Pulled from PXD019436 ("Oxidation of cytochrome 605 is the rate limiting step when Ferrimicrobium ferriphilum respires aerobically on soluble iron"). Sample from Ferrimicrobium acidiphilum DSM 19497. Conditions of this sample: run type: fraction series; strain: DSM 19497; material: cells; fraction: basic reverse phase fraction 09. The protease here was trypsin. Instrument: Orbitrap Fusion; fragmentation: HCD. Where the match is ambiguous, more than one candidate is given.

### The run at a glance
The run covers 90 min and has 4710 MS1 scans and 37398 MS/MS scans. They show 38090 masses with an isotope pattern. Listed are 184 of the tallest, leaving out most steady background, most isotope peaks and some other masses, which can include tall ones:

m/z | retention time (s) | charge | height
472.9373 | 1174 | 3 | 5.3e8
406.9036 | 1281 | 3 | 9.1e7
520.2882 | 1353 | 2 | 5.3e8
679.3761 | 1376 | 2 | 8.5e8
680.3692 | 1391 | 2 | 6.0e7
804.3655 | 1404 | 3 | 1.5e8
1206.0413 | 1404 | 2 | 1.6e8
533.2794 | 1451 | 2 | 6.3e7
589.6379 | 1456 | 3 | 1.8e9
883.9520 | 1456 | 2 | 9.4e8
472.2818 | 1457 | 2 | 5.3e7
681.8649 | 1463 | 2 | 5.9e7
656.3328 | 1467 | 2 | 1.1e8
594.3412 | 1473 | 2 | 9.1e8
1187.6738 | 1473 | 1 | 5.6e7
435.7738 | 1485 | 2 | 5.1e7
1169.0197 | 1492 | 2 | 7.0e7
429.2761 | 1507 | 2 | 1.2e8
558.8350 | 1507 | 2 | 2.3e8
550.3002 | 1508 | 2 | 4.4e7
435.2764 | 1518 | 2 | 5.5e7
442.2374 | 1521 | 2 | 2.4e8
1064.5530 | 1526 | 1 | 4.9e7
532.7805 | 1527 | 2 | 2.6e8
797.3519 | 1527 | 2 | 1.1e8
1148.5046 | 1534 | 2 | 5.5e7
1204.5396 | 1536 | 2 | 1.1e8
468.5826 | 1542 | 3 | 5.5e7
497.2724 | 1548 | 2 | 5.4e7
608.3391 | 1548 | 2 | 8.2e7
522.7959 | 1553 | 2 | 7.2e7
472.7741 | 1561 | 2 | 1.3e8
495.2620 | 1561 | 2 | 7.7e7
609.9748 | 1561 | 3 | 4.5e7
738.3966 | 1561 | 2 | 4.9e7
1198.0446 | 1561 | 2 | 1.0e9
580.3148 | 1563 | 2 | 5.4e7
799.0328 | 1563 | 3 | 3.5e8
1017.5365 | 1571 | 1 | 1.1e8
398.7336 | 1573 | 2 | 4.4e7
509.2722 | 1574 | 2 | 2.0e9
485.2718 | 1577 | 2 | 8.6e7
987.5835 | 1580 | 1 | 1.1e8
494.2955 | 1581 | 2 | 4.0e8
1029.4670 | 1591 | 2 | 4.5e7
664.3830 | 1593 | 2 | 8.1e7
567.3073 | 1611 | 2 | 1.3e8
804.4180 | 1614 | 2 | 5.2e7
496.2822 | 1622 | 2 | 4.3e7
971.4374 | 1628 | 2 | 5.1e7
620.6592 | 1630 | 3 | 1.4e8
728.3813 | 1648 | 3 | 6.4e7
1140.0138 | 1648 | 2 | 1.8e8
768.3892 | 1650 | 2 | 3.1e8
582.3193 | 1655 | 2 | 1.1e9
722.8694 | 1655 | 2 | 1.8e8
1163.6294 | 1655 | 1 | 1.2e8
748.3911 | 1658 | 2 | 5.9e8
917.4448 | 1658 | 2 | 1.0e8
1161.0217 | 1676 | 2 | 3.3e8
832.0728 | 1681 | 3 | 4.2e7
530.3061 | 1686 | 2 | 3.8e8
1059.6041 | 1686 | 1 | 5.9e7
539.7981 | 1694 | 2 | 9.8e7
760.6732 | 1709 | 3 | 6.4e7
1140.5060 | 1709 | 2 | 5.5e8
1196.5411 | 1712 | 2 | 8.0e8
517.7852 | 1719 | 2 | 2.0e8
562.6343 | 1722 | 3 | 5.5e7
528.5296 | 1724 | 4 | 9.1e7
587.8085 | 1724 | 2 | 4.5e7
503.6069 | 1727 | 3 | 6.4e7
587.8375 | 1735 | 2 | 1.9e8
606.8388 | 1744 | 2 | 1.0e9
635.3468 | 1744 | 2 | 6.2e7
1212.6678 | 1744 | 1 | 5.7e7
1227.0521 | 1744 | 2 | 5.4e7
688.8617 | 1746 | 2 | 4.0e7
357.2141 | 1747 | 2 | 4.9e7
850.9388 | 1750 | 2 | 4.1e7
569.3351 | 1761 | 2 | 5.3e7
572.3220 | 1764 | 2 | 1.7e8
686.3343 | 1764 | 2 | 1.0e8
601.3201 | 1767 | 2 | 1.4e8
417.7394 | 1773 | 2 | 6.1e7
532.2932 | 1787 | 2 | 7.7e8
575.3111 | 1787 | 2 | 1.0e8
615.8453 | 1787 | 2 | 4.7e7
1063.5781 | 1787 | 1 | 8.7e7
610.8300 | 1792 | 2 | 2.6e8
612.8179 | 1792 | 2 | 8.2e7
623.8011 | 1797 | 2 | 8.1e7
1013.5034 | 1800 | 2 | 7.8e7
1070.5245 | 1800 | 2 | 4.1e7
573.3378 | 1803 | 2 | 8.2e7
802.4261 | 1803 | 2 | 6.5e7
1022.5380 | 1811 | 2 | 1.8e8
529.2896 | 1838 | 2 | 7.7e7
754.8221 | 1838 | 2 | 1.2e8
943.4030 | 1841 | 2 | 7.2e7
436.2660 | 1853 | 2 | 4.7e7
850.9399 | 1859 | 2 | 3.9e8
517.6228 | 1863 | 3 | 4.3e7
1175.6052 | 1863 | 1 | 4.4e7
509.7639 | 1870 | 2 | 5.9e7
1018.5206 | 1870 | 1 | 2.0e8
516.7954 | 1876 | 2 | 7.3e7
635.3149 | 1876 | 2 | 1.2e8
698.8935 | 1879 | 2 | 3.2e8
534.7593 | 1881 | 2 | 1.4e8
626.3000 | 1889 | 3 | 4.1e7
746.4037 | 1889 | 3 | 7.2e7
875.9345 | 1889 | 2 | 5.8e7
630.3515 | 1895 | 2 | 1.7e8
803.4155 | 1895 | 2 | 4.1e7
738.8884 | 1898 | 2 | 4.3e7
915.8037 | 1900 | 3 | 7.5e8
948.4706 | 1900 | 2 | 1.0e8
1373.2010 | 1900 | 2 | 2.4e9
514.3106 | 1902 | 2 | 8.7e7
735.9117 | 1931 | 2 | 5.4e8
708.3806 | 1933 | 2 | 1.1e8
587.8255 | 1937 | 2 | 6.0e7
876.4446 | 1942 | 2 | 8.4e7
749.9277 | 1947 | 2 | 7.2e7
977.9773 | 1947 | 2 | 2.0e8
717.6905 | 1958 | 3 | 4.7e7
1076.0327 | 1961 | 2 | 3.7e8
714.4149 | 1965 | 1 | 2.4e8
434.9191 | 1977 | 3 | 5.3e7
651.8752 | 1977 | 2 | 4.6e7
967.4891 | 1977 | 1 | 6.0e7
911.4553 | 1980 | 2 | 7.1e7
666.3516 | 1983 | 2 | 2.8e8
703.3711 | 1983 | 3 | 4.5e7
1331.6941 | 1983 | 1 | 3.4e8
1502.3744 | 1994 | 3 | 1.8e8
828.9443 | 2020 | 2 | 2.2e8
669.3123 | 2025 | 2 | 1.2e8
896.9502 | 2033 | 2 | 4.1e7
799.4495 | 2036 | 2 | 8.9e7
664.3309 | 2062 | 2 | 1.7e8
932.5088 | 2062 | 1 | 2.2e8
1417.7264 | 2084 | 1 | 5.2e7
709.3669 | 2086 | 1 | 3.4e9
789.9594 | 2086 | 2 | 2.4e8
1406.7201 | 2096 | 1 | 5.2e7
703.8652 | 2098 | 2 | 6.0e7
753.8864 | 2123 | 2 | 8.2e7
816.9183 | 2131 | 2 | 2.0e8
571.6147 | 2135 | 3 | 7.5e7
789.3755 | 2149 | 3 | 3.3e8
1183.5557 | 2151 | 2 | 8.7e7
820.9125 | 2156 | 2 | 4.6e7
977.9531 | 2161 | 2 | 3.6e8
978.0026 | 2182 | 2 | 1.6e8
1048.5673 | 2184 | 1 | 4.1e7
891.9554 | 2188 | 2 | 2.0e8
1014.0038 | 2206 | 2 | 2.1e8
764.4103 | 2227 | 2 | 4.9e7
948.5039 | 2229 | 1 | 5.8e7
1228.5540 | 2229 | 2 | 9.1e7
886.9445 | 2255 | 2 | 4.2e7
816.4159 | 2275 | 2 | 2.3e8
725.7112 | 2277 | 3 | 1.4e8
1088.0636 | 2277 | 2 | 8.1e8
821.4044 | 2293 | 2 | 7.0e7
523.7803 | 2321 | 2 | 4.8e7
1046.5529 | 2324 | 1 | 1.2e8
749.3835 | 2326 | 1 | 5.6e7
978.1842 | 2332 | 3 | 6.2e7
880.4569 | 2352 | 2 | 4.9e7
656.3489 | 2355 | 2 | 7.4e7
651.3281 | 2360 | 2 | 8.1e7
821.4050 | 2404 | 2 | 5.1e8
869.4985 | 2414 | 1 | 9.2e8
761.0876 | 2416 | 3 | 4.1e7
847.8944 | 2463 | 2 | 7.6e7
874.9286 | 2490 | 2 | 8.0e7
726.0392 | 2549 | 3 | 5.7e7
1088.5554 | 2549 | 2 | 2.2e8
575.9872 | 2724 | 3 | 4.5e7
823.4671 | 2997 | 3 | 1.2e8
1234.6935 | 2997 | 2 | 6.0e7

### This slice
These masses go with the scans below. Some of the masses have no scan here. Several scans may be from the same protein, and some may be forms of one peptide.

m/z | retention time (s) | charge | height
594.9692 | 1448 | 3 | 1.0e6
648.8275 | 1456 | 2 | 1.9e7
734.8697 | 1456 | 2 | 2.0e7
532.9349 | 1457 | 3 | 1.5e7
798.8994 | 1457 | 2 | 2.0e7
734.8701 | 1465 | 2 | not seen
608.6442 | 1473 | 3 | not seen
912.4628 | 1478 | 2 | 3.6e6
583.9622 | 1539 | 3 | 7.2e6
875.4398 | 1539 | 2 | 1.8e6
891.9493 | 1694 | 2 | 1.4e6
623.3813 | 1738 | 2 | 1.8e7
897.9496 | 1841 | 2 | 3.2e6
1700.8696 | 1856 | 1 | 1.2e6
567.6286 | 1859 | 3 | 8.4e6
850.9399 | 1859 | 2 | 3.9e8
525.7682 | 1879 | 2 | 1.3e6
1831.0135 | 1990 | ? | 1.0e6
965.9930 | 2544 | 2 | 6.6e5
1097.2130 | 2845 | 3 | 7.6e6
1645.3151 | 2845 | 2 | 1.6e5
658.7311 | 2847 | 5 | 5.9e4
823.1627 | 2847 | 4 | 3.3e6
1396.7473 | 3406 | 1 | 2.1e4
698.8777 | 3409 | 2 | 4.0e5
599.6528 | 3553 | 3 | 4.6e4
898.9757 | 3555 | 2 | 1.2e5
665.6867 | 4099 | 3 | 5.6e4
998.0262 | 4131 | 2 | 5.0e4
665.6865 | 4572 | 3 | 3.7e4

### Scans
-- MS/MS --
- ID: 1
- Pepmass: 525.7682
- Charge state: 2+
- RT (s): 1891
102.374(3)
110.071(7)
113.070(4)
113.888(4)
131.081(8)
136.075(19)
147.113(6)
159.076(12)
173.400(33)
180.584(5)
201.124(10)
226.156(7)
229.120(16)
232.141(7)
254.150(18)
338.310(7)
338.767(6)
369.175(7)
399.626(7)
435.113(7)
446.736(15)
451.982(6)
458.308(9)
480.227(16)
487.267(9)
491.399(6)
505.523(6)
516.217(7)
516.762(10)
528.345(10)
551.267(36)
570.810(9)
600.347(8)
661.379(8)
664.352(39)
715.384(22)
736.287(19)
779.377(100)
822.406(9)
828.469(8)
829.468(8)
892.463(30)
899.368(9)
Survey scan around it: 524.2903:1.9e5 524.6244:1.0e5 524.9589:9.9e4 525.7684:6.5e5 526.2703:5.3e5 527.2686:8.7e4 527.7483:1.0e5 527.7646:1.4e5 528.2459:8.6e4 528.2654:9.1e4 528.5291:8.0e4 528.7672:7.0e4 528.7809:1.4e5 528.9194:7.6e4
Rank 1: GTIDLAM(+15.99)WK (fair, 80%); GTIDLAMW(+15.99)K (speculative, 20%)
Source protein: Phage tail sheath protein (FEAC_28460, A0A0D8FR14)
Peak assignments under the best match:
131.08: a2
147.11: y1
159.08: b2
201.12: internal ID-CO
229.12: internal ID
254.15: b3-H2O
369.18: b4-H2O
446.74: y7^2+
480.23: y3
487.27: y4-CH4SO
516.76: precursor-H2O^2+
551.27: y4
664.35: y5
715.38: y6-CH4SO
779.38: y6
828.47: y7-CH4SO
829.47: y7-CH4SO isotope
892.46: y7

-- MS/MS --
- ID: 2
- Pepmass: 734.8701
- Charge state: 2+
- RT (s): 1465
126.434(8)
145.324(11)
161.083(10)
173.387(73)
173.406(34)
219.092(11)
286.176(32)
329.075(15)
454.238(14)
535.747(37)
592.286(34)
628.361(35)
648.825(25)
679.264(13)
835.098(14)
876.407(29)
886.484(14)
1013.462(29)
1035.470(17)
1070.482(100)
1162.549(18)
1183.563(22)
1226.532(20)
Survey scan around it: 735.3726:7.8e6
Rank 1: TALIGHC(+57.02)ELQGNR (good, 90%)
Source protein: Phage tail sheath protein (FEAC_28460, A0A0D8FR14)
Peak assignments:
286.18: b3
535.75: y9^2+
592.29: y10^2+
648.83: y11^2+
876.41: y7
1013.46: y8
1070.48: y9
1183.56: y10

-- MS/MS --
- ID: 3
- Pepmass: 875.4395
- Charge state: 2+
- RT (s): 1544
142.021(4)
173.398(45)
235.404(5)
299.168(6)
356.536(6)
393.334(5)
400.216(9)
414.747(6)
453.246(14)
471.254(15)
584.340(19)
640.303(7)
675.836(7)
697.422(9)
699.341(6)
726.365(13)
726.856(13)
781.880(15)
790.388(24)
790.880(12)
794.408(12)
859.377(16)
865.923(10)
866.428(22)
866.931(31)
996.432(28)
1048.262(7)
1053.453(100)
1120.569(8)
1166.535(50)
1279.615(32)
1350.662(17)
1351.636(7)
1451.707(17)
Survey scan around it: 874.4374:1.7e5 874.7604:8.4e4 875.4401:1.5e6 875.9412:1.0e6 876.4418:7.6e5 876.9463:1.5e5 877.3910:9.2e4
Rank 1: AVQTALIGHC(+57.02)ELQGN(-17.03)R (tentative, 50%); AVQTALIGHC(+57.02)ELQ(-17.03)GNR (speculative, 20%)
Source protein: Phage tail sheath protein (FEAC_28460, A0A0D8FR14), if the peptide is right
Peak assignments under the best match:
299.17: b3
400.22: b4
453.25: b5-H2O
471.25: b5
584.34: b6
640.30: y11^2+
675.84: y12^2+
697.42: b7
699.34: y6
726.37: y13^2+
781.88: y14-NH3^2+
790.39: y14^2+
859.38: y7
866.43: precursor-H2O^2+
866.93: precursor-NH3^2+
996.43: y8
1053.45: y9
1166.54: y10
1279.62: y11
1350.66: y12
1451.71: y13

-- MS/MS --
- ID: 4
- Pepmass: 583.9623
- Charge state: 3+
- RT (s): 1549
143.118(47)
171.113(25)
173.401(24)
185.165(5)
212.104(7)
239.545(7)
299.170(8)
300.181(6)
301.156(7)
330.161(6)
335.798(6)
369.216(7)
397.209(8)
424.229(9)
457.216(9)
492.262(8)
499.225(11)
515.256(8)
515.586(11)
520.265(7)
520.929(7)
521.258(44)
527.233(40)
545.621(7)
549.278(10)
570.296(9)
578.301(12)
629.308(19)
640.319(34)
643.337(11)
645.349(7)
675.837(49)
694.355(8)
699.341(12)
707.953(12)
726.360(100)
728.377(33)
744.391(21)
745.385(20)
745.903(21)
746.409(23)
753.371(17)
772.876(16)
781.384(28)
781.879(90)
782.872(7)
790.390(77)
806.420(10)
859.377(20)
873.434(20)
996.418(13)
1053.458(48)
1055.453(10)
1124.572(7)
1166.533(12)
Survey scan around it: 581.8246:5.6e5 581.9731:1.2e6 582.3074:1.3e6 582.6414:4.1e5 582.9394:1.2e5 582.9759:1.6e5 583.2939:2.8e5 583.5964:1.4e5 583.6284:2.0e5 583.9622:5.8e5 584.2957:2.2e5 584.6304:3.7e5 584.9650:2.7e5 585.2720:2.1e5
Rank 1: AVQTALIGHC(+57.02)ELQGN(-17.03)R (tentative, 50%); AVQTALIGHC(+57.02)ELQ(-17.03)GNR (speculative, 20%)
Source protein: Phage tail sheath protein (FEAC_28460, A0A0D8FR14), if the peptide is right
Peak assignments under the best match:
143.12: a2
171.11: b2
299.17: b3
457.22: y4
527.23: y9^2+
570.30: y5
640.32: y11^2+
675.84: y12^2+
699.34: y6
726.36: y13^2+
781.38: y14-H2O^2+
781.88: y14-NH3^2+
790.39: y14^2+
859.38: y7
996.42: y8
1053.46: y9
1166.53: y10

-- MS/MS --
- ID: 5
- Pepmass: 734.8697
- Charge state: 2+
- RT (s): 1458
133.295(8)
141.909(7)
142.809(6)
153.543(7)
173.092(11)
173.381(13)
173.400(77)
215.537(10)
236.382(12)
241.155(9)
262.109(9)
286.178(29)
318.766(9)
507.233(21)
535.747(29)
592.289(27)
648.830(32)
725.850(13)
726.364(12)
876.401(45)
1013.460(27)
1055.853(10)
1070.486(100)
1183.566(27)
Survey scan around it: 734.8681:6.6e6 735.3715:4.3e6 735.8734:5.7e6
Same precursor as scan 2 and at about the same time. Recurring here: that scan's b3, y7, y8, y9, y9^2+, y10, y10^2+ and y11^2+.
Rank 1: TALIGHC(+57.02)ELQGNR (good, 90%)
Source protein: Phage tail sheath protein (FEAC_28460, A0A0D8FR14)
Peak assignments:
173.09: b2
286.18: b3
507.23: y8^2+
535.75: y9^2+
592.29: y10^2+
648.83: y11^2+
726.36: precursor-NH3^2+
876.40: y7
1013.46: y8
1070.49: y9
1183.57: y10

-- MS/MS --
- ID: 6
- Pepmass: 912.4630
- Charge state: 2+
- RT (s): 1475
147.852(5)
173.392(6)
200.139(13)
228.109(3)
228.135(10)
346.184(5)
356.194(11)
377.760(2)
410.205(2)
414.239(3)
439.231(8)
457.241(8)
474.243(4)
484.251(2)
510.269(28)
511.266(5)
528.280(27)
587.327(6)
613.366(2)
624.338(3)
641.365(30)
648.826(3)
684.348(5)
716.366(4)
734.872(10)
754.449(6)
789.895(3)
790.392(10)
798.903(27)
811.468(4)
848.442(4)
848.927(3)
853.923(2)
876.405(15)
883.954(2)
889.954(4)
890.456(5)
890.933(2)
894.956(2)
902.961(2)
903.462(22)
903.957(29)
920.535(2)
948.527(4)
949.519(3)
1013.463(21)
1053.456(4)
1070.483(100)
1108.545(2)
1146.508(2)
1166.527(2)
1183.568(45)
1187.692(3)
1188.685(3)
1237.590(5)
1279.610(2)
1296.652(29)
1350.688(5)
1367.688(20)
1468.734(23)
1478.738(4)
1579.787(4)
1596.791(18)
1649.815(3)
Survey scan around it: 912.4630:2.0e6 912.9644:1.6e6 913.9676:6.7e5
Relative to scan 2, this peptide measures about 355.19 Da heavier. Shared peaks include that scan's y7, y8, y9, y10 and y11^2+. Moved by the same mass: that scan's b3 to 641.37 (b6 here).
Rank 1: (+57.02)-AVQTALIGHC(+57.02)ELQGNR (fair, 65%)
Source protein: Phage tail sheath protein (FEAC_28460, A0A0D8FR14), if the peptide is right
Peak assignments:
200.14: a2
228.14: b2
346.18: y3
356.19: b3
414.24: internal QTAL
439.23: b4-H2O
457.24: b4
474.24: y4
510.27: b5-H2O
528.28: b5
587.33: y5
613.37: a6
624.34: b6-NH3
641.37: b6
648.83: y11^2+
684.35: y12^2+
716.37: y6
734.87: y13^2+
754.45: b7
789.90: y14-H2O^2+
790.39: y14-NH3^2+
798.90: y14^2+
811.47: b8
848.44: y15^2+
876.41: y7
903.46: precursor-H2O^2+
903.96: precursor-NH3^2+
920.54: a9
948.53: b9
1013.46: y8
1053.46: y9-NH3
1070.48: y9
1166.53: y10-NH3
1183.57: y10
1237.59: b11
1296.65: y11
1350.69: b12
1367.69: y12
1468.73: y13
1478.74: b13
1596.79: y14
1649.82: b15

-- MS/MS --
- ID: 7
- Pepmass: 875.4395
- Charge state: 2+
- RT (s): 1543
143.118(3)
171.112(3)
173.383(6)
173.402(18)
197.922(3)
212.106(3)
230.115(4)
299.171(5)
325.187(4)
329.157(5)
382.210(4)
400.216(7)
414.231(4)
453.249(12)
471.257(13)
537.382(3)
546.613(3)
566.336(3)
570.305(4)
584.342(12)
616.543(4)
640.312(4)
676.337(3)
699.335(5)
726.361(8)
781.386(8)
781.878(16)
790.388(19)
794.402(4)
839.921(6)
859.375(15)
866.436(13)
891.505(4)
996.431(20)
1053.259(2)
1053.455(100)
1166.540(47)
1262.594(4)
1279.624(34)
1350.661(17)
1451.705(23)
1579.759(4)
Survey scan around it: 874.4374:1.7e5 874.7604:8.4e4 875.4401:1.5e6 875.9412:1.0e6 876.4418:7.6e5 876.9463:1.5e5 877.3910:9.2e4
Rank 1: AVQTALIGHC(+57.02)ELQGN(-17.03)R (fair, 65%)
Source protein: Phage tail sheath protein (FEAC_28460, A0A0D8FR14), if the peptide is right
Peak assignments:
143.12: a2
171.11: b2
230.12: internal QT
299.17: b3
329.16: y3
382.21: b4-H2O
400.22: b4
453.25: b5-H2O
471.26: b5
566.34: b6-H2O
570.31: y5
584.34: b6
640.31: y11^2+
699.34: y6
726.36: y13^2+
781.39: y14-H2O^2+
781.88: y14-NH3^2+
790.39: y14^2+
839.92: y15^2+
859.38: y7
866.44: precursor-H2O^2+
891.51: b9
996.43: y8
1053.46: y9
1166.54: y10
1262.59: y11-NH3
1279.62: y11
1350.66: y12
1451.71: y13
1579.76: y14

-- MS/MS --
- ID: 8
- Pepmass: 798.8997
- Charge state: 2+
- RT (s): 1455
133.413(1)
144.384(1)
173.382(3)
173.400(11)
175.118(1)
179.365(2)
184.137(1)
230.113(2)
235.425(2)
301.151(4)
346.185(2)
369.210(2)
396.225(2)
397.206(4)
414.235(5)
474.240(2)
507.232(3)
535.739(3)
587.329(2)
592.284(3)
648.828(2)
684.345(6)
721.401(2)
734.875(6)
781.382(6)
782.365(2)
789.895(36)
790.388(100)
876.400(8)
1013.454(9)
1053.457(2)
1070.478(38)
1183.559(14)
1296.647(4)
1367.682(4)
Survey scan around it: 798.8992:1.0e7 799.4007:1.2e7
Compared with scan 2, the neutral mass is about 128.06 Da heavier. The peaks in common include that scan's y7, y8, y9, y9^2+, y10, y10^2+ and y11^2+. Shifted by that mass: that scan's b3 to 414.24 (b4 here).
Rank 1: QTALIGHC(+57.02)ELQGNR (firm, 99%)
Source protein: Phage tail sheath protein (FEAC_28460, A0A0D8FR14)
Peak assignments:
175.12: y1
230.11: b2
301.15: b3
346.19: y3
396.23: b4-H2O
397.21: b4-NH3
414.24: b4
474.24: y4
507.23: y8^2+
535.74: y9^2+
587.33: y5
592.28: y10^2+
648.83: y11^2+
684.35: y12^2+
721.40: b7
734.88: y13^2+
789.90: precursor-H2O^2+
790.39: precursor-NH3^2+
876.40: y7
1013.45: y8
1053.46: y9-NH3
1070.48: y9
1183.56: y10
1296.65: y11
1367.68: y12

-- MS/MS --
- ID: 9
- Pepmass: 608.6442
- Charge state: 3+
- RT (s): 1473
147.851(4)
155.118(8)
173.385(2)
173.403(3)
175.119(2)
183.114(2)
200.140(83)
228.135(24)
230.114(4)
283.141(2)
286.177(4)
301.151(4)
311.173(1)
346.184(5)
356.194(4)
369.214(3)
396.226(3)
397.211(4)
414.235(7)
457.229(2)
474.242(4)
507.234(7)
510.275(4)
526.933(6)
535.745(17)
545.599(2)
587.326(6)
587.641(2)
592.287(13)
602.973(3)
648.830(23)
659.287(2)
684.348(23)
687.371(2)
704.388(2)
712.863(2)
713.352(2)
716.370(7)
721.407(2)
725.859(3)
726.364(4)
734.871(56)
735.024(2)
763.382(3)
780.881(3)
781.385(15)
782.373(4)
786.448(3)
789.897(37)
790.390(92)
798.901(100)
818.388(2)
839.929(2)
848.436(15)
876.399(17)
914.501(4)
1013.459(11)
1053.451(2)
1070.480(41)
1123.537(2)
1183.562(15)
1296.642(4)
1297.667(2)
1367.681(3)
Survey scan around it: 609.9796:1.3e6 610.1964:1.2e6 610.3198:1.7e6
Relative to scan 8, this peptide measures about 227.13 Da heavier. Recurring here: scan 8's y9^2+, y10, y10^2+, y11, y11^2+, y12, y12^2+ and y13^2+.
Rank 1: (+57.02)-AVQTALIGHC(+57.02)ELQGNR (fair, 75%)
Source protein: Phage tail sheath protein (FEAC_28460, A0A0D8FR14), if the peptide is right
Peak assignments:
175.12: y1
200.14: a2
228.14: b2
230.11: internal QT
283.14: internal QTA-H2O
286.18: internal TAL
301.15: internal QTA
346.18: y3
356.19: b3
414.24: internal QTAL
474.24: y4
507.23: y8^2+
535.75: y9^2+
587.33: y5
592.29: y10^2+
602.97: precursor-NH3^3+
648.83: y11^2+
684.35: y12^2+
716.37: y6
725.86: y13-H2O^2+
726.36: y13-NH3^2+
734.87: y13^2+
789.90: y14-H2O^2+
790.39: y14-NH3^2+
798.90: y14^2+
839.93: y15-NH3^2+
848.44: y15^2+
876.40: y7
1013.46: y8
1053.45: y9-NH3
1070.48: y9
1183.56: y10
1296.64: y11
1367.68: y12

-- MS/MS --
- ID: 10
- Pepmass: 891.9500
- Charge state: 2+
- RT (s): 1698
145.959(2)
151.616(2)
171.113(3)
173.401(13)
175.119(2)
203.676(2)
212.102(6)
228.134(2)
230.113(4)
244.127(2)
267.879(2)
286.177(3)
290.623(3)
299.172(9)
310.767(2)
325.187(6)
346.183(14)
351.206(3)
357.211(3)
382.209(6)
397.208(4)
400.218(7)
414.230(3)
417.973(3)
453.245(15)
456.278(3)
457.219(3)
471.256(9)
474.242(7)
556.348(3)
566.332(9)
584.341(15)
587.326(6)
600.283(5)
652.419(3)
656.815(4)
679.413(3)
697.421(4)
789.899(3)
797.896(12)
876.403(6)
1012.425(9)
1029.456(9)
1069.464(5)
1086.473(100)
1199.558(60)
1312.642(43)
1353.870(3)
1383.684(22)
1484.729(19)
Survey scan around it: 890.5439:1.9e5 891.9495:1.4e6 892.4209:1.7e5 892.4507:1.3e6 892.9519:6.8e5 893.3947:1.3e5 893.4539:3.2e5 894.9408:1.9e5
Against scan 8, the neutral mass is about 186.10 Da heavier. Shared peaks include that scan's y1, y3, y4, y5 and y7. Shifted by that mass, divided by the ion's charge: that scan's y8 to 1199.56 (y10 here), y8^2+ to 600.28 (y10^2+ here).
Rank 1: AVQTALIGH(+15.99)C(+57.02)ELQGNR (good, 90%)
Source protein: Phage tail sheath protein (FEAC_28460, A0A0D8FR14)
Peak assignments:
171.11: b2
175.12: y1
212.10: internal QT-H2O
228.13: internal VQ
230.11: internal QT
286.18: internal TAL
299.17: b3
346.18: y3
382.21: b4-H2O
400.22: b4
453.25: b5-H2O
457.22: y4-NH3
471.26: b5
474.24: y4
556.35: a6
566.33: b6-H2O
584.34: b6
587.33: y5
600.28: y10^2+
679.41: b7-H2O
697.42: b7
797.90: y14-H2O^2+
876.40: y7
1012.43: y8-NH3
1029.46: y8
1086.47: y9
1199.56: y10
1312.64: y11
1383.68: y12
1484.73: y13

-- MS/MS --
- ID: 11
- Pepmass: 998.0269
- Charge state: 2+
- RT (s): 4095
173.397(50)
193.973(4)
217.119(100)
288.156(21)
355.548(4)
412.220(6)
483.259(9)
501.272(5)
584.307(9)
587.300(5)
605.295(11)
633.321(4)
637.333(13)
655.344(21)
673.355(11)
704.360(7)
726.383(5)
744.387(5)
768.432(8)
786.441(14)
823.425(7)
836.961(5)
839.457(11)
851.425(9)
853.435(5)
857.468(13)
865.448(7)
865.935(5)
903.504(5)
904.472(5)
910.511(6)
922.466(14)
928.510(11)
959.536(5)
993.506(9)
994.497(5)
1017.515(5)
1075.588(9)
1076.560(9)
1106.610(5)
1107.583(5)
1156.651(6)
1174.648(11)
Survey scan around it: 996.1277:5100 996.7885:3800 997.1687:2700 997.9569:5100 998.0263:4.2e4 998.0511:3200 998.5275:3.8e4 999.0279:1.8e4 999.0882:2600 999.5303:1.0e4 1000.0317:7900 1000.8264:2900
Rank 1: SLSAAATAIAAFVGFTEVAPT (good, 90%)
Source protein: Phage tail sheath protein (FEAC_28460, A0A0D8FR14)
Peak assignments:
217.12: y2
288.16: b3
412.22: b5-H2O
483.26: b6-H2O
501.27: b6
584.31: b7-H2O
655.34: b8-H2O
673.36: b8
768.43: b9-H2O
786.44: b9
839.46: b10-H2O
857.47: b10
910.51: b11-H2O
928.51: b11
1075.59: b12
1156.65: b13-H2O
1174.65: b13

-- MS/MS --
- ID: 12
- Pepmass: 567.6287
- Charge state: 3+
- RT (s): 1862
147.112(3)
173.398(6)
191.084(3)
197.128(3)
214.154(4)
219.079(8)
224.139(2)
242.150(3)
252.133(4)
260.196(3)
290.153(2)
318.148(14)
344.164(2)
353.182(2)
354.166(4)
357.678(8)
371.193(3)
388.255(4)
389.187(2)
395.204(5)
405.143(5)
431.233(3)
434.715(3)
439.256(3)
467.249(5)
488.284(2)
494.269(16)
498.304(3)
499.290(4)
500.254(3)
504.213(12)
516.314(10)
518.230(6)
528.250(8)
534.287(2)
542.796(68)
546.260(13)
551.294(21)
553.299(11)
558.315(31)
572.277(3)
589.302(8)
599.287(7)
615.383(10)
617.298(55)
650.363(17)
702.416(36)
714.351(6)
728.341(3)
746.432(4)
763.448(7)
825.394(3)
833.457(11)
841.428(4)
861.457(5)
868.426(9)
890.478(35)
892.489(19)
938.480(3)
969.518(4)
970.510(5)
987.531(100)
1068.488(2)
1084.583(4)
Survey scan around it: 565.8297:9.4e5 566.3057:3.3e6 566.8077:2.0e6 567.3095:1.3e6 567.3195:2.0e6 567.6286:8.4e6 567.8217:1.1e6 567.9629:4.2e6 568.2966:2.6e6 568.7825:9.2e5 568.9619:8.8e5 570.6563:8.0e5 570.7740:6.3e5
Rank 1: M(+15.99)AVLDAPPGMSVQQIK (firm, 99%)
Source protein: Phage tail sheath protein (FEAC_28460, A0A0D8FR14)
Peak assignments:
147.11: y1
191.08: a2
219.08: b2
252.13: internal PPG
260.20: y2
290.15: a3
318.15: b3
388.26: y3
431.23: b4
494.27: y9^2+
498.30: y4-H2O
499.29: y4-NH3
516.31: y4
528.25: b5-H2O
534.29: y10-NH3^2+
542.80: y10^2+
546.26: b5
553.30: b6-CH4SO
589.30: a6
599.29: b6-H2O
615.38: y5
617.30: b6
702.42: y6
714.35: b7
833.46: y7
868.43: b9
890.48: y8
969.52: y9-H2O
970.51: y9-NH3
987.53: y9
1068.49: b11-H2O
1084.58: y10
Another precursor seems to contribute: QLEIVGVGYR, charge 2, m/z 567.32; its peaks: b2 242.15, b3 371.19, y3 395.20, y5 551.29, y6 650.36, y7 763.45, y8 892.49

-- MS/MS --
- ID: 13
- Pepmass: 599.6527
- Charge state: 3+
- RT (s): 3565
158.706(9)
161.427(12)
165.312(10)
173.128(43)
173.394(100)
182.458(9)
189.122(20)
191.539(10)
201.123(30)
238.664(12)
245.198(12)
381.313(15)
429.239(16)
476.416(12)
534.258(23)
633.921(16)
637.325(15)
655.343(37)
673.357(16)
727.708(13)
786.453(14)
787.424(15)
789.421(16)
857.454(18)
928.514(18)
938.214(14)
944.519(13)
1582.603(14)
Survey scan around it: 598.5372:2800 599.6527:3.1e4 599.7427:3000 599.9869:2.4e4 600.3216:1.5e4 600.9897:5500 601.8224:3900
Rank 1: SLSAAATAIAAFVGFTEVA (tentative, 60%)
Source protein: Phage tail sheath protein (FEAC_28460, A0A0D8FR14), if the peptide is right
Peak assignments:
173.13: a2
189.12: y2
201.12: b2
655.34: b8-H2O
673.36: b8
928.51: b11

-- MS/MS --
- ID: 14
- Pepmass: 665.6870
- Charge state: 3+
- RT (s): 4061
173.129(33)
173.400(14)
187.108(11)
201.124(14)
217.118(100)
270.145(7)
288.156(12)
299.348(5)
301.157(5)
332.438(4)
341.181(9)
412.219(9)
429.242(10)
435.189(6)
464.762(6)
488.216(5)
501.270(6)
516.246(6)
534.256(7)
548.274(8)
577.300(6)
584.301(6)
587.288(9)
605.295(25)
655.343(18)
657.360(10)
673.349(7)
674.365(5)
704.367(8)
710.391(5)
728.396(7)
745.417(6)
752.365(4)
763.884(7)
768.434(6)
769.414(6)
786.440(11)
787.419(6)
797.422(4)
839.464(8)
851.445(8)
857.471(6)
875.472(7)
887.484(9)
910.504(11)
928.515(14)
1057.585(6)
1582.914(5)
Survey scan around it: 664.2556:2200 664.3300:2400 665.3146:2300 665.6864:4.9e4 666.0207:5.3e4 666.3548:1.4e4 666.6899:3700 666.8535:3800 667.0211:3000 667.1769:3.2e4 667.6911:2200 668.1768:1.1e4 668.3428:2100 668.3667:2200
Same neutral mass as scan 11, at another charge. Shared peaks include scan 11's b3, b6, b8, b9, b10, b11 and y2.
Rank 1: SLSAAATAIAAFVGFTEVAPT (good, 90%)
Source protein: Phage tail sheath protein (FEAC_28460, A0A0D8FR14)
Peak assignments:
173.13: a2
201.12: b2
217.12: y2
270.15: b3-H2O
288.16: b3
341.18: b4-H2O
412.22: b5-H2O
435.19: internal GFTE
501.27: b6
584.30: b7-H2O
655.34: b8-H2O
673.35: b8
768.43: b9-H2O
786.44: b9
839.46: b10-H2O
857.47: b10
910.50: b11-H2O
928.52: b11
1057.59: b12-H2O

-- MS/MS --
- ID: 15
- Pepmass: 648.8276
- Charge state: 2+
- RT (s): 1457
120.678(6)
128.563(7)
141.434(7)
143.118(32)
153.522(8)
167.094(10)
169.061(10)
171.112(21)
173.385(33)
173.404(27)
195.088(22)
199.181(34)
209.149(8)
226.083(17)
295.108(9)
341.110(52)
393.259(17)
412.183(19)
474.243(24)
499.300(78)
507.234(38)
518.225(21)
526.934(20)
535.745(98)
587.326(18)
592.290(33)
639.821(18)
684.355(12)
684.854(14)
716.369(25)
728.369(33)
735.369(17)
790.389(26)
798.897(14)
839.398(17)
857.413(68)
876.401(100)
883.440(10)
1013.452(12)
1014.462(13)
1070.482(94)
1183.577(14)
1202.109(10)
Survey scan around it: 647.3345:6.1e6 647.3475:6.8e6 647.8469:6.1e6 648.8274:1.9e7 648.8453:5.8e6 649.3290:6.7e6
Relative to scan 5, this peptide measures about 172.08 Da lighter. The two peak together, so the shorter may have broken off the longer in the ion source. Shared peaks include scan 5's y7, y8, y8^2+, y9, y9^2+, y10 and y10^2+.
Rank 1: LIGHC(+57.02)ELQGNR (firm, 99%)
Source protein: Phage tail sheath protein (FEAC_28460, A0A0D8FR14)
Peak assignments:
143.12: internal IG-CO
167.09: internal GH-CO
171.11: internal IG
195.09: internal GH
199.18: a2
474.24: y4
507.23: y8^2+
535.75: y9^2+
587.33: y5
592.29: y10^2+
639.82: precursor-H2O^2+
716.37: y6
876.40: y7
1013.45: y8
1014.46: y8 isotope
1070.48: y9
1183.58: y10

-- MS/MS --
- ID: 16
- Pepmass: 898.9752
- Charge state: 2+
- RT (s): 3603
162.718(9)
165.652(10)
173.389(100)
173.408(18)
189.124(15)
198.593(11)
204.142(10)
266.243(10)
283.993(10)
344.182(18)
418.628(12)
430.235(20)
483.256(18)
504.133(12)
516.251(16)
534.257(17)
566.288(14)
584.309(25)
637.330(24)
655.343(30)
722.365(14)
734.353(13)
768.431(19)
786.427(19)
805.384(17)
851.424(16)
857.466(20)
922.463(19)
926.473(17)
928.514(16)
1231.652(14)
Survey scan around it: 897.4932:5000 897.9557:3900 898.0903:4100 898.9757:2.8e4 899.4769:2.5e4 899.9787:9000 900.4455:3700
Compared with scan 14, this peptide measures about 198.10 Da lighter. Shared peaks include that scan's b9, b10 and b11.
Rank 1: SLSAAATAIAAFVGFTEVA (good, 90%)
Source protein: Phage tail sheath protein (FEAC_28460, A0A0D8FR14)
Peak assignments:
189.12: y2
430.24: b5
483.26: b6-H2O
566.29: y5
584.31: b7-H2O
655.34: b8-H2O
722.37: y7
768.43: b9-H2O
786.43: b9
851.42: y8-H2O
857.47: b10
922.46: y9-H2O
928.51: b11
1231.65: b14

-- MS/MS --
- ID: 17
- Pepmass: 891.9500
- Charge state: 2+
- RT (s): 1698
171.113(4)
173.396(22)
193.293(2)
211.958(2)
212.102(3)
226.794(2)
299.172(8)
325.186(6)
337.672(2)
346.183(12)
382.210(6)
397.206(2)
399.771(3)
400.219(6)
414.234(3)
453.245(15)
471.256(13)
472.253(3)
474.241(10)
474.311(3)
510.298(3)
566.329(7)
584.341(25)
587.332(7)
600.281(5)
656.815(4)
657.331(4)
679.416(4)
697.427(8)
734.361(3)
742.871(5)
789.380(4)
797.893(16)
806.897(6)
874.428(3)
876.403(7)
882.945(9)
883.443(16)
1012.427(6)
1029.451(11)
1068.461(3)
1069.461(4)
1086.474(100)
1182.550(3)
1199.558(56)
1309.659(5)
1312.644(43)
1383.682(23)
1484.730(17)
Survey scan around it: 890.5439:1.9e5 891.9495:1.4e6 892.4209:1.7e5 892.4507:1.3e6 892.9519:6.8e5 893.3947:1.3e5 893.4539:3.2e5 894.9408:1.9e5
The same precursor as scan 10 and at about the same time. The peaks in common include that scan's y7, y8, y9, y10, y10^2+, y11, y12 and y13.
Rank 1: AVQTALIGH(+15.99)C(+57.02)ELQGNR (good, 90%)
Source protein: Phage tail sheath protein (FEAC_28460, A0A0D8FR14)
Peak assignments:
171.11: b2
299.17: b3
346.18: y3
382.21: b4-H2O
400.22: b4
414.23: internal QTAL
453.25: b5-H2O
471.26: b5
474.24: y4
566.33: b6-H2O
584.34: b6
587.33: y5
600.28: y10^2+
679.42: b7-H2O
697.43: b7
734.36: y13-NH3^2+
742.87: y13^2+
797.89: y14-H2O^2+
806.90: y14^2+
876.40: y7
882.95: precursor-H2O^2+
883.44: precursor-NH3^2+
1012.43: y8-NH3
1029.45: y8
1068.46: y9-H2O
1069.46: y9-H2O isotope
1086.47: y9
1199.56: y10
1309.66: b12
1312.64: y11
1383.68: y12
1484.73: y13

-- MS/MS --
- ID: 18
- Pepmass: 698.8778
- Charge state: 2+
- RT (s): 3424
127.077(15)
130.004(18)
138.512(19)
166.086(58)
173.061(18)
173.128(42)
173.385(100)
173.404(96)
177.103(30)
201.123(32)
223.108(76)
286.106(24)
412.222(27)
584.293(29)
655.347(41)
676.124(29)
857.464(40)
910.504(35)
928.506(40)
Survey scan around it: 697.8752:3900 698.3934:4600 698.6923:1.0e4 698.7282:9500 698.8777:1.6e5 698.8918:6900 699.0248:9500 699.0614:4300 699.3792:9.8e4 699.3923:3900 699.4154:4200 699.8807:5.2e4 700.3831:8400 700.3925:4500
Against scan 14, this peptide measures about 598.30 Da lighter. Shared peaks include that scan's b2, b10 and b11.
Rank 1: SLSAAATAIAAFVGF (good, 90%)
Source protein: Phage tail sheath protein (FEAC_28460, A0A0D8FR14)
Peak assignments:
166.09: y1
173.13: a2
201.12: b2
223.11: y2
412.22: b5-H2O
655.35: b8-H2O
857.46: b10
910.50: b11-H2O
928.51: b11

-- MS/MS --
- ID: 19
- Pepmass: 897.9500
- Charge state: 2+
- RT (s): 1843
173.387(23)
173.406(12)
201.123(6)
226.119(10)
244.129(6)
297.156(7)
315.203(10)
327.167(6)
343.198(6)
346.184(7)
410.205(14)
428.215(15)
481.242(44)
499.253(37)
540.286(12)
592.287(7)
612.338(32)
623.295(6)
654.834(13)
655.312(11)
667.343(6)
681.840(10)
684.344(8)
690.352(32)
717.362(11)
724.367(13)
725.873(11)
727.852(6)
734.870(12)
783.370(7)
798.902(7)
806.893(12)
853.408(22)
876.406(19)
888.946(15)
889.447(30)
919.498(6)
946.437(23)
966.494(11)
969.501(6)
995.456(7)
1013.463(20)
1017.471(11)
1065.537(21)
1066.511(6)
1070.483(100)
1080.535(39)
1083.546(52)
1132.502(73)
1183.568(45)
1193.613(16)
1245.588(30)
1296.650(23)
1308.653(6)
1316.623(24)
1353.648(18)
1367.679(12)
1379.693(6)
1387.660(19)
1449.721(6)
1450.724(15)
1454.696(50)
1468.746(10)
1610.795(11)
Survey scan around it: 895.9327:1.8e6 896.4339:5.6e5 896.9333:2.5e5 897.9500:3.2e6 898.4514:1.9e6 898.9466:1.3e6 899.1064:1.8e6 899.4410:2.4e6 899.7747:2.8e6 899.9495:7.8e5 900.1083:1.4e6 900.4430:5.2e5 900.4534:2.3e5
Relative to scan 8, the neutral mass is about 198.10 Da heavier. The peaks in common include scan 8's y8, y9, y10, y10^2+, y11, y12, y12^2+ and y13^2+. Moved by the same mass: scan 8's b2 to 428.22 (b4 here), b3 to 499.25 (b5 here), b4 to 612.34 (b6 here), b7 to 919.50 (b9 here).
Rank 1: (+27.99)-AVQTALIGHC(+57.02)ELQGNR (fair, 80%)
Source protein: Phage tail sheath protein (FEAC_28460, A0A0D8FR14), if the peptide is right
Peak assignments:
327.17: b3
346.18: y3
410.21: b4-H2O
428.22: b4
481.24: b5-H2O
499.25: b5
592.29: y10^2+
612.34: b6
684.34: y12^2+
725.87: y13-H2O^2+
734.87: y13^2+
798.90: y14^2+
876.41: y7
888.95: precursor-H2O^2+
889.45: precursor-NH3^2+
919.50: b9
995.46: y8-H2O
1013.46: y8
1070.48: y9
1183.57: y10
1296.65: y11
1367.68: y12
1449.72: b13
1450.72: y13-H2O
1468.75: y13

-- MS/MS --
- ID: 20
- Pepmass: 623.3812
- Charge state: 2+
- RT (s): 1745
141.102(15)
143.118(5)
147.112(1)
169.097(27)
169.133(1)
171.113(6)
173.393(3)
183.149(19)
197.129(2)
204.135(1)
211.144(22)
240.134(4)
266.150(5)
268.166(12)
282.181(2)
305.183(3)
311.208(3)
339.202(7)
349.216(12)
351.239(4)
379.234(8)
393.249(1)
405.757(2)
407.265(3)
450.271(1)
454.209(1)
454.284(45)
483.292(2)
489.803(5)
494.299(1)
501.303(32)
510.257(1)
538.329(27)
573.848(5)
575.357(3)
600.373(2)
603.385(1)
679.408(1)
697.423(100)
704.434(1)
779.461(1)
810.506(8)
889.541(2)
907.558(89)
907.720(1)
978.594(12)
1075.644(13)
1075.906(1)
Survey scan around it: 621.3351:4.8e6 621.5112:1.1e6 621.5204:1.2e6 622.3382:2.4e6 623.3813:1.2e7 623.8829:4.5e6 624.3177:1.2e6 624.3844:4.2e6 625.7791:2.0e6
Rank 1: VAPAPLPVPVTGK (firm, 99%)
Source protein: Phage tail sheath protein (FEAC_28460, A0A0D8FR14)
Peak assignments:
141.10: internal AP-CO
143.12: a2
147.11: y1
169.10: internal AP
169.13: internal PV-CO
171.11: b2
183.15: internal PL-CO
197.13: internal PV
204.14: y2
211.14: internal PL
240.13: internal APA
266.15: internal PAP
268.17: b3
282.18: internal APL
305.18: y3
311.21: a4
339.20: b4
349.22: y7^2+
379.23: internal PAPL
393.25: internal PVPV
405.76: y8^2+
407.27: internal PLPV
454.28: y9^2+
483.29: y5-H2O
489.80: y10^2+
494.30: internal PVPVT
501.30: y5
538.33: y11^2+
573.85: y12^2+
575.36: internal PAPLPV
600.37: y6
603.39: internal PLPVPV
679.41: y7-H2O
697.42: y7
810.51: y8
907.56: y9
978.59: y10
1075.64: y11

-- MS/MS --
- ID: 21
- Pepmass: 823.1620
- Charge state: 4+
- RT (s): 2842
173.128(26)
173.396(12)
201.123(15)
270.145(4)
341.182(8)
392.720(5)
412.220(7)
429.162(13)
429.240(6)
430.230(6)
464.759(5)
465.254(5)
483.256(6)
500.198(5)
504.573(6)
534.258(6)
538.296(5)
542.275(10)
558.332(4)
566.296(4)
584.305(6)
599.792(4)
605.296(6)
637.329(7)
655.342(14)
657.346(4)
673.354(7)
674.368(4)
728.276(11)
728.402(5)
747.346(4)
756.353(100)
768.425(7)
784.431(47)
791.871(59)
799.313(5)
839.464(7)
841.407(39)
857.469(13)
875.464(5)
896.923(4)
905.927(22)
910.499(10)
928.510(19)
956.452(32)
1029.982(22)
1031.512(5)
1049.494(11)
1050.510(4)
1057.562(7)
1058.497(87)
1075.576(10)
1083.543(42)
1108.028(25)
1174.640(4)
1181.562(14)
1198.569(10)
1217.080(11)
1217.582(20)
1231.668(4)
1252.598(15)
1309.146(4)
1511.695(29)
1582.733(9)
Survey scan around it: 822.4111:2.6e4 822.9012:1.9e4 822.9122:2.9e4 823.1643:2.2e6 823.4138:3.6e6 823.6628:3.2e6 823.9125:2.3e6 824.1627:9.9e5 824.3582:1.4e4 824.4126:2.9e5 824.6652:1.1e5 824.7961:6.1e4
Against scan 11, the neutral mass is about 1294.58 Da heavier. Shared peaks include scan 11's b8, b10, b11, b12 and b13. Moved by the same mass: that scan's y2 to 1511.70 (y14 here).
Rank 1: SLSAAATAIAAFVGFTEVAPTDDPSDPEGTKPR (firm, 99%)
Source protein: Phage tail sheath protein (FEAC_28460, A0A0D8FR14)
Peak assignments:
173.13: a2
201.12: b2
270.15: b3-H2O
341.18: b4-H2O
392.72: y7^2+
412.22: b5-H2O
429.16: internal PTDD
430.23: b5
483.26: b6-H2O
504.57: y14^3+
542.28: y10^2+
558.33: y5
584.31: b7-H2O
599.79: y11^2+
655.34: b8-H2O
673.35: b8
747.35: y14-H2O^2+
756.35: y14^2+
768.43: b9-H2O
784.43: y7
791.87: y15^2+
839.46: b10-H2O
841.41: y16^2+
857.47: b10
896.92: y17-H2O^2+
905.93: y17^2+
910.50: b11-H2O
928.51: b11
956.45: y18^2+
1029.98: y19^2+
1049.49: y20-H2O^2+
1057.56: b12-H2O
1058.50: y20^2+
1075.58: b12
1083.54: y10
1108.03: y21^2+
1174.64: b13
1181.56: y22^2+
1198.57: y11
1217.08: y23^2+
1217.58: y23^2+ isotope
1231.67: b14
1252.60: y24^2+
1309.15: y25^2+
1511.70: y14
1582.73: y15

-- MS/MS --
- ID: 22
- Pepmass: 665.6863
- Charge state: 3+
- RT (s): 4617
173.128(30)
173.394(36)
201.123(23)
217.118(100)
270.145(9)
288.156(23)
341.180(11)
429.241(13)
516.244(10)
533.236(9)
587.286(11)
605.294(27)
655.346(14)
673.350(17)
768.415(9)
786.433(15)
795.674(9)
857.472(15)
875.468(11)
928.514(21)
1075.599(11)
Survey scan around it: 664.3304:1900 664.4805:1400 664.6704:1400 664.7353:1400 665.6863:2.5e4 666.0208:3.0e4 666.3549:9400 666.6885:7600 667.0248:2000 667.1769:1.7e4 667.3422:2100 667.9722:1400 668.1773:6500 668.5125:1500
The same precursor as scan 14, but 9 min later. The peaks in common include scan 14's b2, b3, b8, b9, b10, b11 and y2.
Rank 1: SLSAAATAIAAFVGFTEVAPT (good, 90%)
Source protein: Phage tail sheath protein (FEAC_28460, A0A0D8FR14)
Peak assignments:
173.13: a2
201.12: b2
217.12: y2
270.15: b3-H2O
288.16: b3
341.18: b4-H2O
655.35: b8-H2O
673.35: b8
768.42: b9-H2O
786.43: b9
857.47: b10
928.51: b11

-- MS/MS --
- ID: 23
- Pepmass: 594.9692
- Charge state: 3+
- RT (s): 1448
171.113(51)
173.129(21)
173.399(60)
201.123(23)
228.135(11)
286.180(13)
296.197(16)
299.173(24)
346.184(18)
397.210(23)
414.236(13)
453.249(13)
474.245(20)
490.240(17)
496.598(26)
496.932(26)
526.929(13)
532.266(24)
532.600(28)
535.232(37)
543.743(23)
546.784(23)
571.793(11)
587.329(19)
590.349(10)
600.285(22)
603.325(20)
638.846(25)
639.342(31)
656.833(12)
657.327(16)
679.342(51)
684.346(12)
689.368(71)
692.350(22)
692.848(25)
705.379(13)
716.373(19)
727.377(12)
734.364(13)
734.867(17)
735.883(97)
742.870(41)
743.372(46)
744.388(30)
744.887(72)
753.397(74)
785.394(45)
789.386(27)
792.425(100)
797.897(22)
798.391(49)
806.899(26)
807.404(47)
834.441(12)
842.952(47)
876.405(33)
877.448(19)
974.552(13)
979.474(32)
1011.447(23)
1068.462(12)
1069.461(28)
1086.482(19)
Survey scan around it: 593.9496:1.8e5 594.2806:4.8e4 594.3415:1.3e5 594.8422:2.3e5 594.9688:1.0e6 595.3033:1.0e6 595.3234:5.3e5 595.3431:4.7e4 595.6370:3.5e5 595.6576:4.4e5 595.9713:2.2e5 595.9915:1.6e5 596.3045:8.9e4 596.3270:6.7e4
Same neutral mass as scan 10, in a different charge state, but 4 min earlier. Shared peaks include scan 10's b2, b3, y3, y4, y5, y7, y9 and y10^2+.
Rank 1: AVQTALIGH(+15.99)C(+57.02)ELQGNR (fair, 75%)
Source protein: Phage tail sheath protein (FEAC_28460, A0A0D8FR14), if the peptide is right
Peak assignments:
171.11: b2
286.18: internal TAL
299.17: b3
346.18: y3
414.24: internal QTAL
453.25: b5-H2O
474.25: y4
535.23: y9-NH3^2+
543.74: y9^2+
587.33: y5
600.29: y10^2+
656.83: y11^2+
692.35: y12^2+
692.85: y12^2+ isotope
716.37: y6
734.36: y13-NH3^2+
734.87: y13-NH3^2+ isotope
742.87: y13^2+
743.37: y13^2+ isotope
797.90: y14-H2O^2+
798.39: y14-NH3^2+
806.90: y14^2+
807.40: y14^2+ isotope
876.41: y7
1011.45: y8-H2O
1068.46: y9-H2O
1069.46: y9-NH3
1086.48: y9

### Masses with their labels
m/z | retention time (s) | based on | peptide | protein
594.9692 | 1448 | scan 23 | AVQTALIGH(+15.99)C(+57.02)ELQGNR (uncertain) | Phage tail sheath protein (A0A0D8FR14), if the peptide is right
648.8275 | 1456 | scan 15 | LIGHC(+57.02)ELQGNR | Phage tail sheath protein (A0A0D8FR14)
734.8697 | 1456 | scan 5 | TALIGHC(+57.02)ELQGNR | Phage tail sheath protein (A0A0D8FR14)
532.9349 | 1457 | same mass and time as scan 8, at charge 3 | QTALIGHC(+57.02)ELQGNR | Phage tail sheath protein (A0A0D8FR14)
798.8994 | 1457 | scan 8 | QTALIGHC(+57.02)ELQGNR | Phage tail sheath protein (A0A0D8FR14)
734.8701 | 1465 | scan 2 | TALIGHC(+57.02)ELQGNR | Phage tail sheath protein (A0A0D8FR14)
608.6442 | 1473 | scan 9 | (+57.02)-AVQTALIGHC(+57.02)ELQGNR (uncertain) | Phage tail sheath protein (A0A0D8FR14), if the peptide is right
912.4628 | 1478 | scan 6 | (+57.02)-AVQTALIGHC(+57.02)ELQGNR (uncertain) | Phage tail sheath protein (A0A0D8FR14), if the peptide is right
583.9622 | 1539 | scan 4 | AVQTALIGHC(+57.02)ELQGN(-17.03)R (uncertain) | Phage tail sheath protein (A0A0D8FR14), if the peptide is right
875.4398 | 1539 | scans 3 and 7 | AVQTALIGHC(+57.02)ELQGN(-17.03)R (uncertain) | Phage tail sheath protein (A0A0D8FR14), if the peptide is right
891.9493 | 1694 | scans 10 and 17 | AVQTALIGH(+15.99)C(+57.02)ELQGNR | Phage tail sheath protein (A0A0D8FR14)
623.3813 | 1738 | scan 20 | VAPAPLPVPVTGK | Phage tail sheath protein (A0A0D8FR14)
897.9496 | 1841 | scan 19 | (+27.99)-AVQTALIGHC(+57.02)ELQGNR (uncertain) | Phage tail sheath protein (A0A0D8FR14), if the peptide is right
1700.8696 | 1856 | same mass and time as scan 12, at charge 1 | M(+15.99)AVLDAPPGMSVQQIK | Phage tail sheath protein (A0A0D8FR14)
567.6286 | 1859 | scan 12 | M(+15.99)AVLDAPPGMSVQQIK | Phage tail sheath protein (A0A0D8FR14)
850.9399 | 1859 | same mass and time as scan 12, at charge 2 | M(+15.99)AVLDAPPGMSVQQIK | Phage tail sheath protein (A0A0D8FR14)
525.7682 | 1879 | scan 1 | GTIDLAM(+15.99)WK (site uncertain) | Phage tail sheath protein (A0A0D8FR14)
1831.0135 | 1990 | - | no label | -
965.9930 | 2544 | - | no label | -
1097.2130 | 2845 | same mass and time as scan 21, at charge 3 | SLSAAATAIAAFVGFTEVAPTDDPSDPEGTKPR | Phage tail sheath protein (A0A0D8FR14)
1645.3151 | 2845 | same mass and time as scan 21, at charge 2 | SLSAAATAIAAFVGFTEVAPTDDPSDPEGTKPR | Phage tail sheath protein (A0A0D8FR14)
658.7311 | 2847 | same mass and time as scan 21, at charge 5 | SLSAAATAIAAFVGFTEVAPTDDPSDPEGTKPR | Phage tail sheath protein (A0A0D8FR14)
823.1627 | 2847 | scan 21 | SLSAAATAIAAFVGFTEVAPTDDPSDPEGTKPR | Phage tail sheath protein (A0A0D8FR14)
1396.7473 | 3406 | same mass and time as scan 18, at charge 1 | SLSAAATAIAAFVGF | Phage tail sheath protein (A0A0D8FR14)
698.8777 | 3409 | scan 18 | SLSAAATAIAAFVGF | Phage tail sheath protein (A0A0D8FR14)
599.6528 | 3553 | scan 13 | SLSAAATAIAAFVGFTEVA (uncertain) | Phage tail sheath protein (A0A0D8FR14), if the peptide is right
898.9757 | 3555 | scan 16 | SLSAAATAIAAFVGFTEVA | Phage tail sheath protein (A0A0D8FR14)
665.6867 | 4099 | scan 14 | SLSAAATAIAAFVGFTEVAPT | Phage tail sheath protein (A0A0D8FR14)
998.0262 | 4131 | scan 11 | SLSAAATAIAAFVGFTEVAPT | Phage tail sheath protein (A0A0D8FR14)
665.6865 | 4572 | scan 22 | SLSAAATAIAAFVGFTEVAPT | Phage tail sheath protein (A0A0D8FR14)

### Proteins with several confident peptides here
- Scans 1, 2, 5, 8, 10, 11, 12, 14, 15, 16, 17, 18, 20, 21 and 22: 11 peptides of Phage tail sheath protein (FEAC_28460, A0A0D8FR14). These scans cover residues 20-52, 210-222 and 260-300 of its 521 residues. Scans 3, 4, 6, 7, 9, 13, 19 and 23 may belong here too.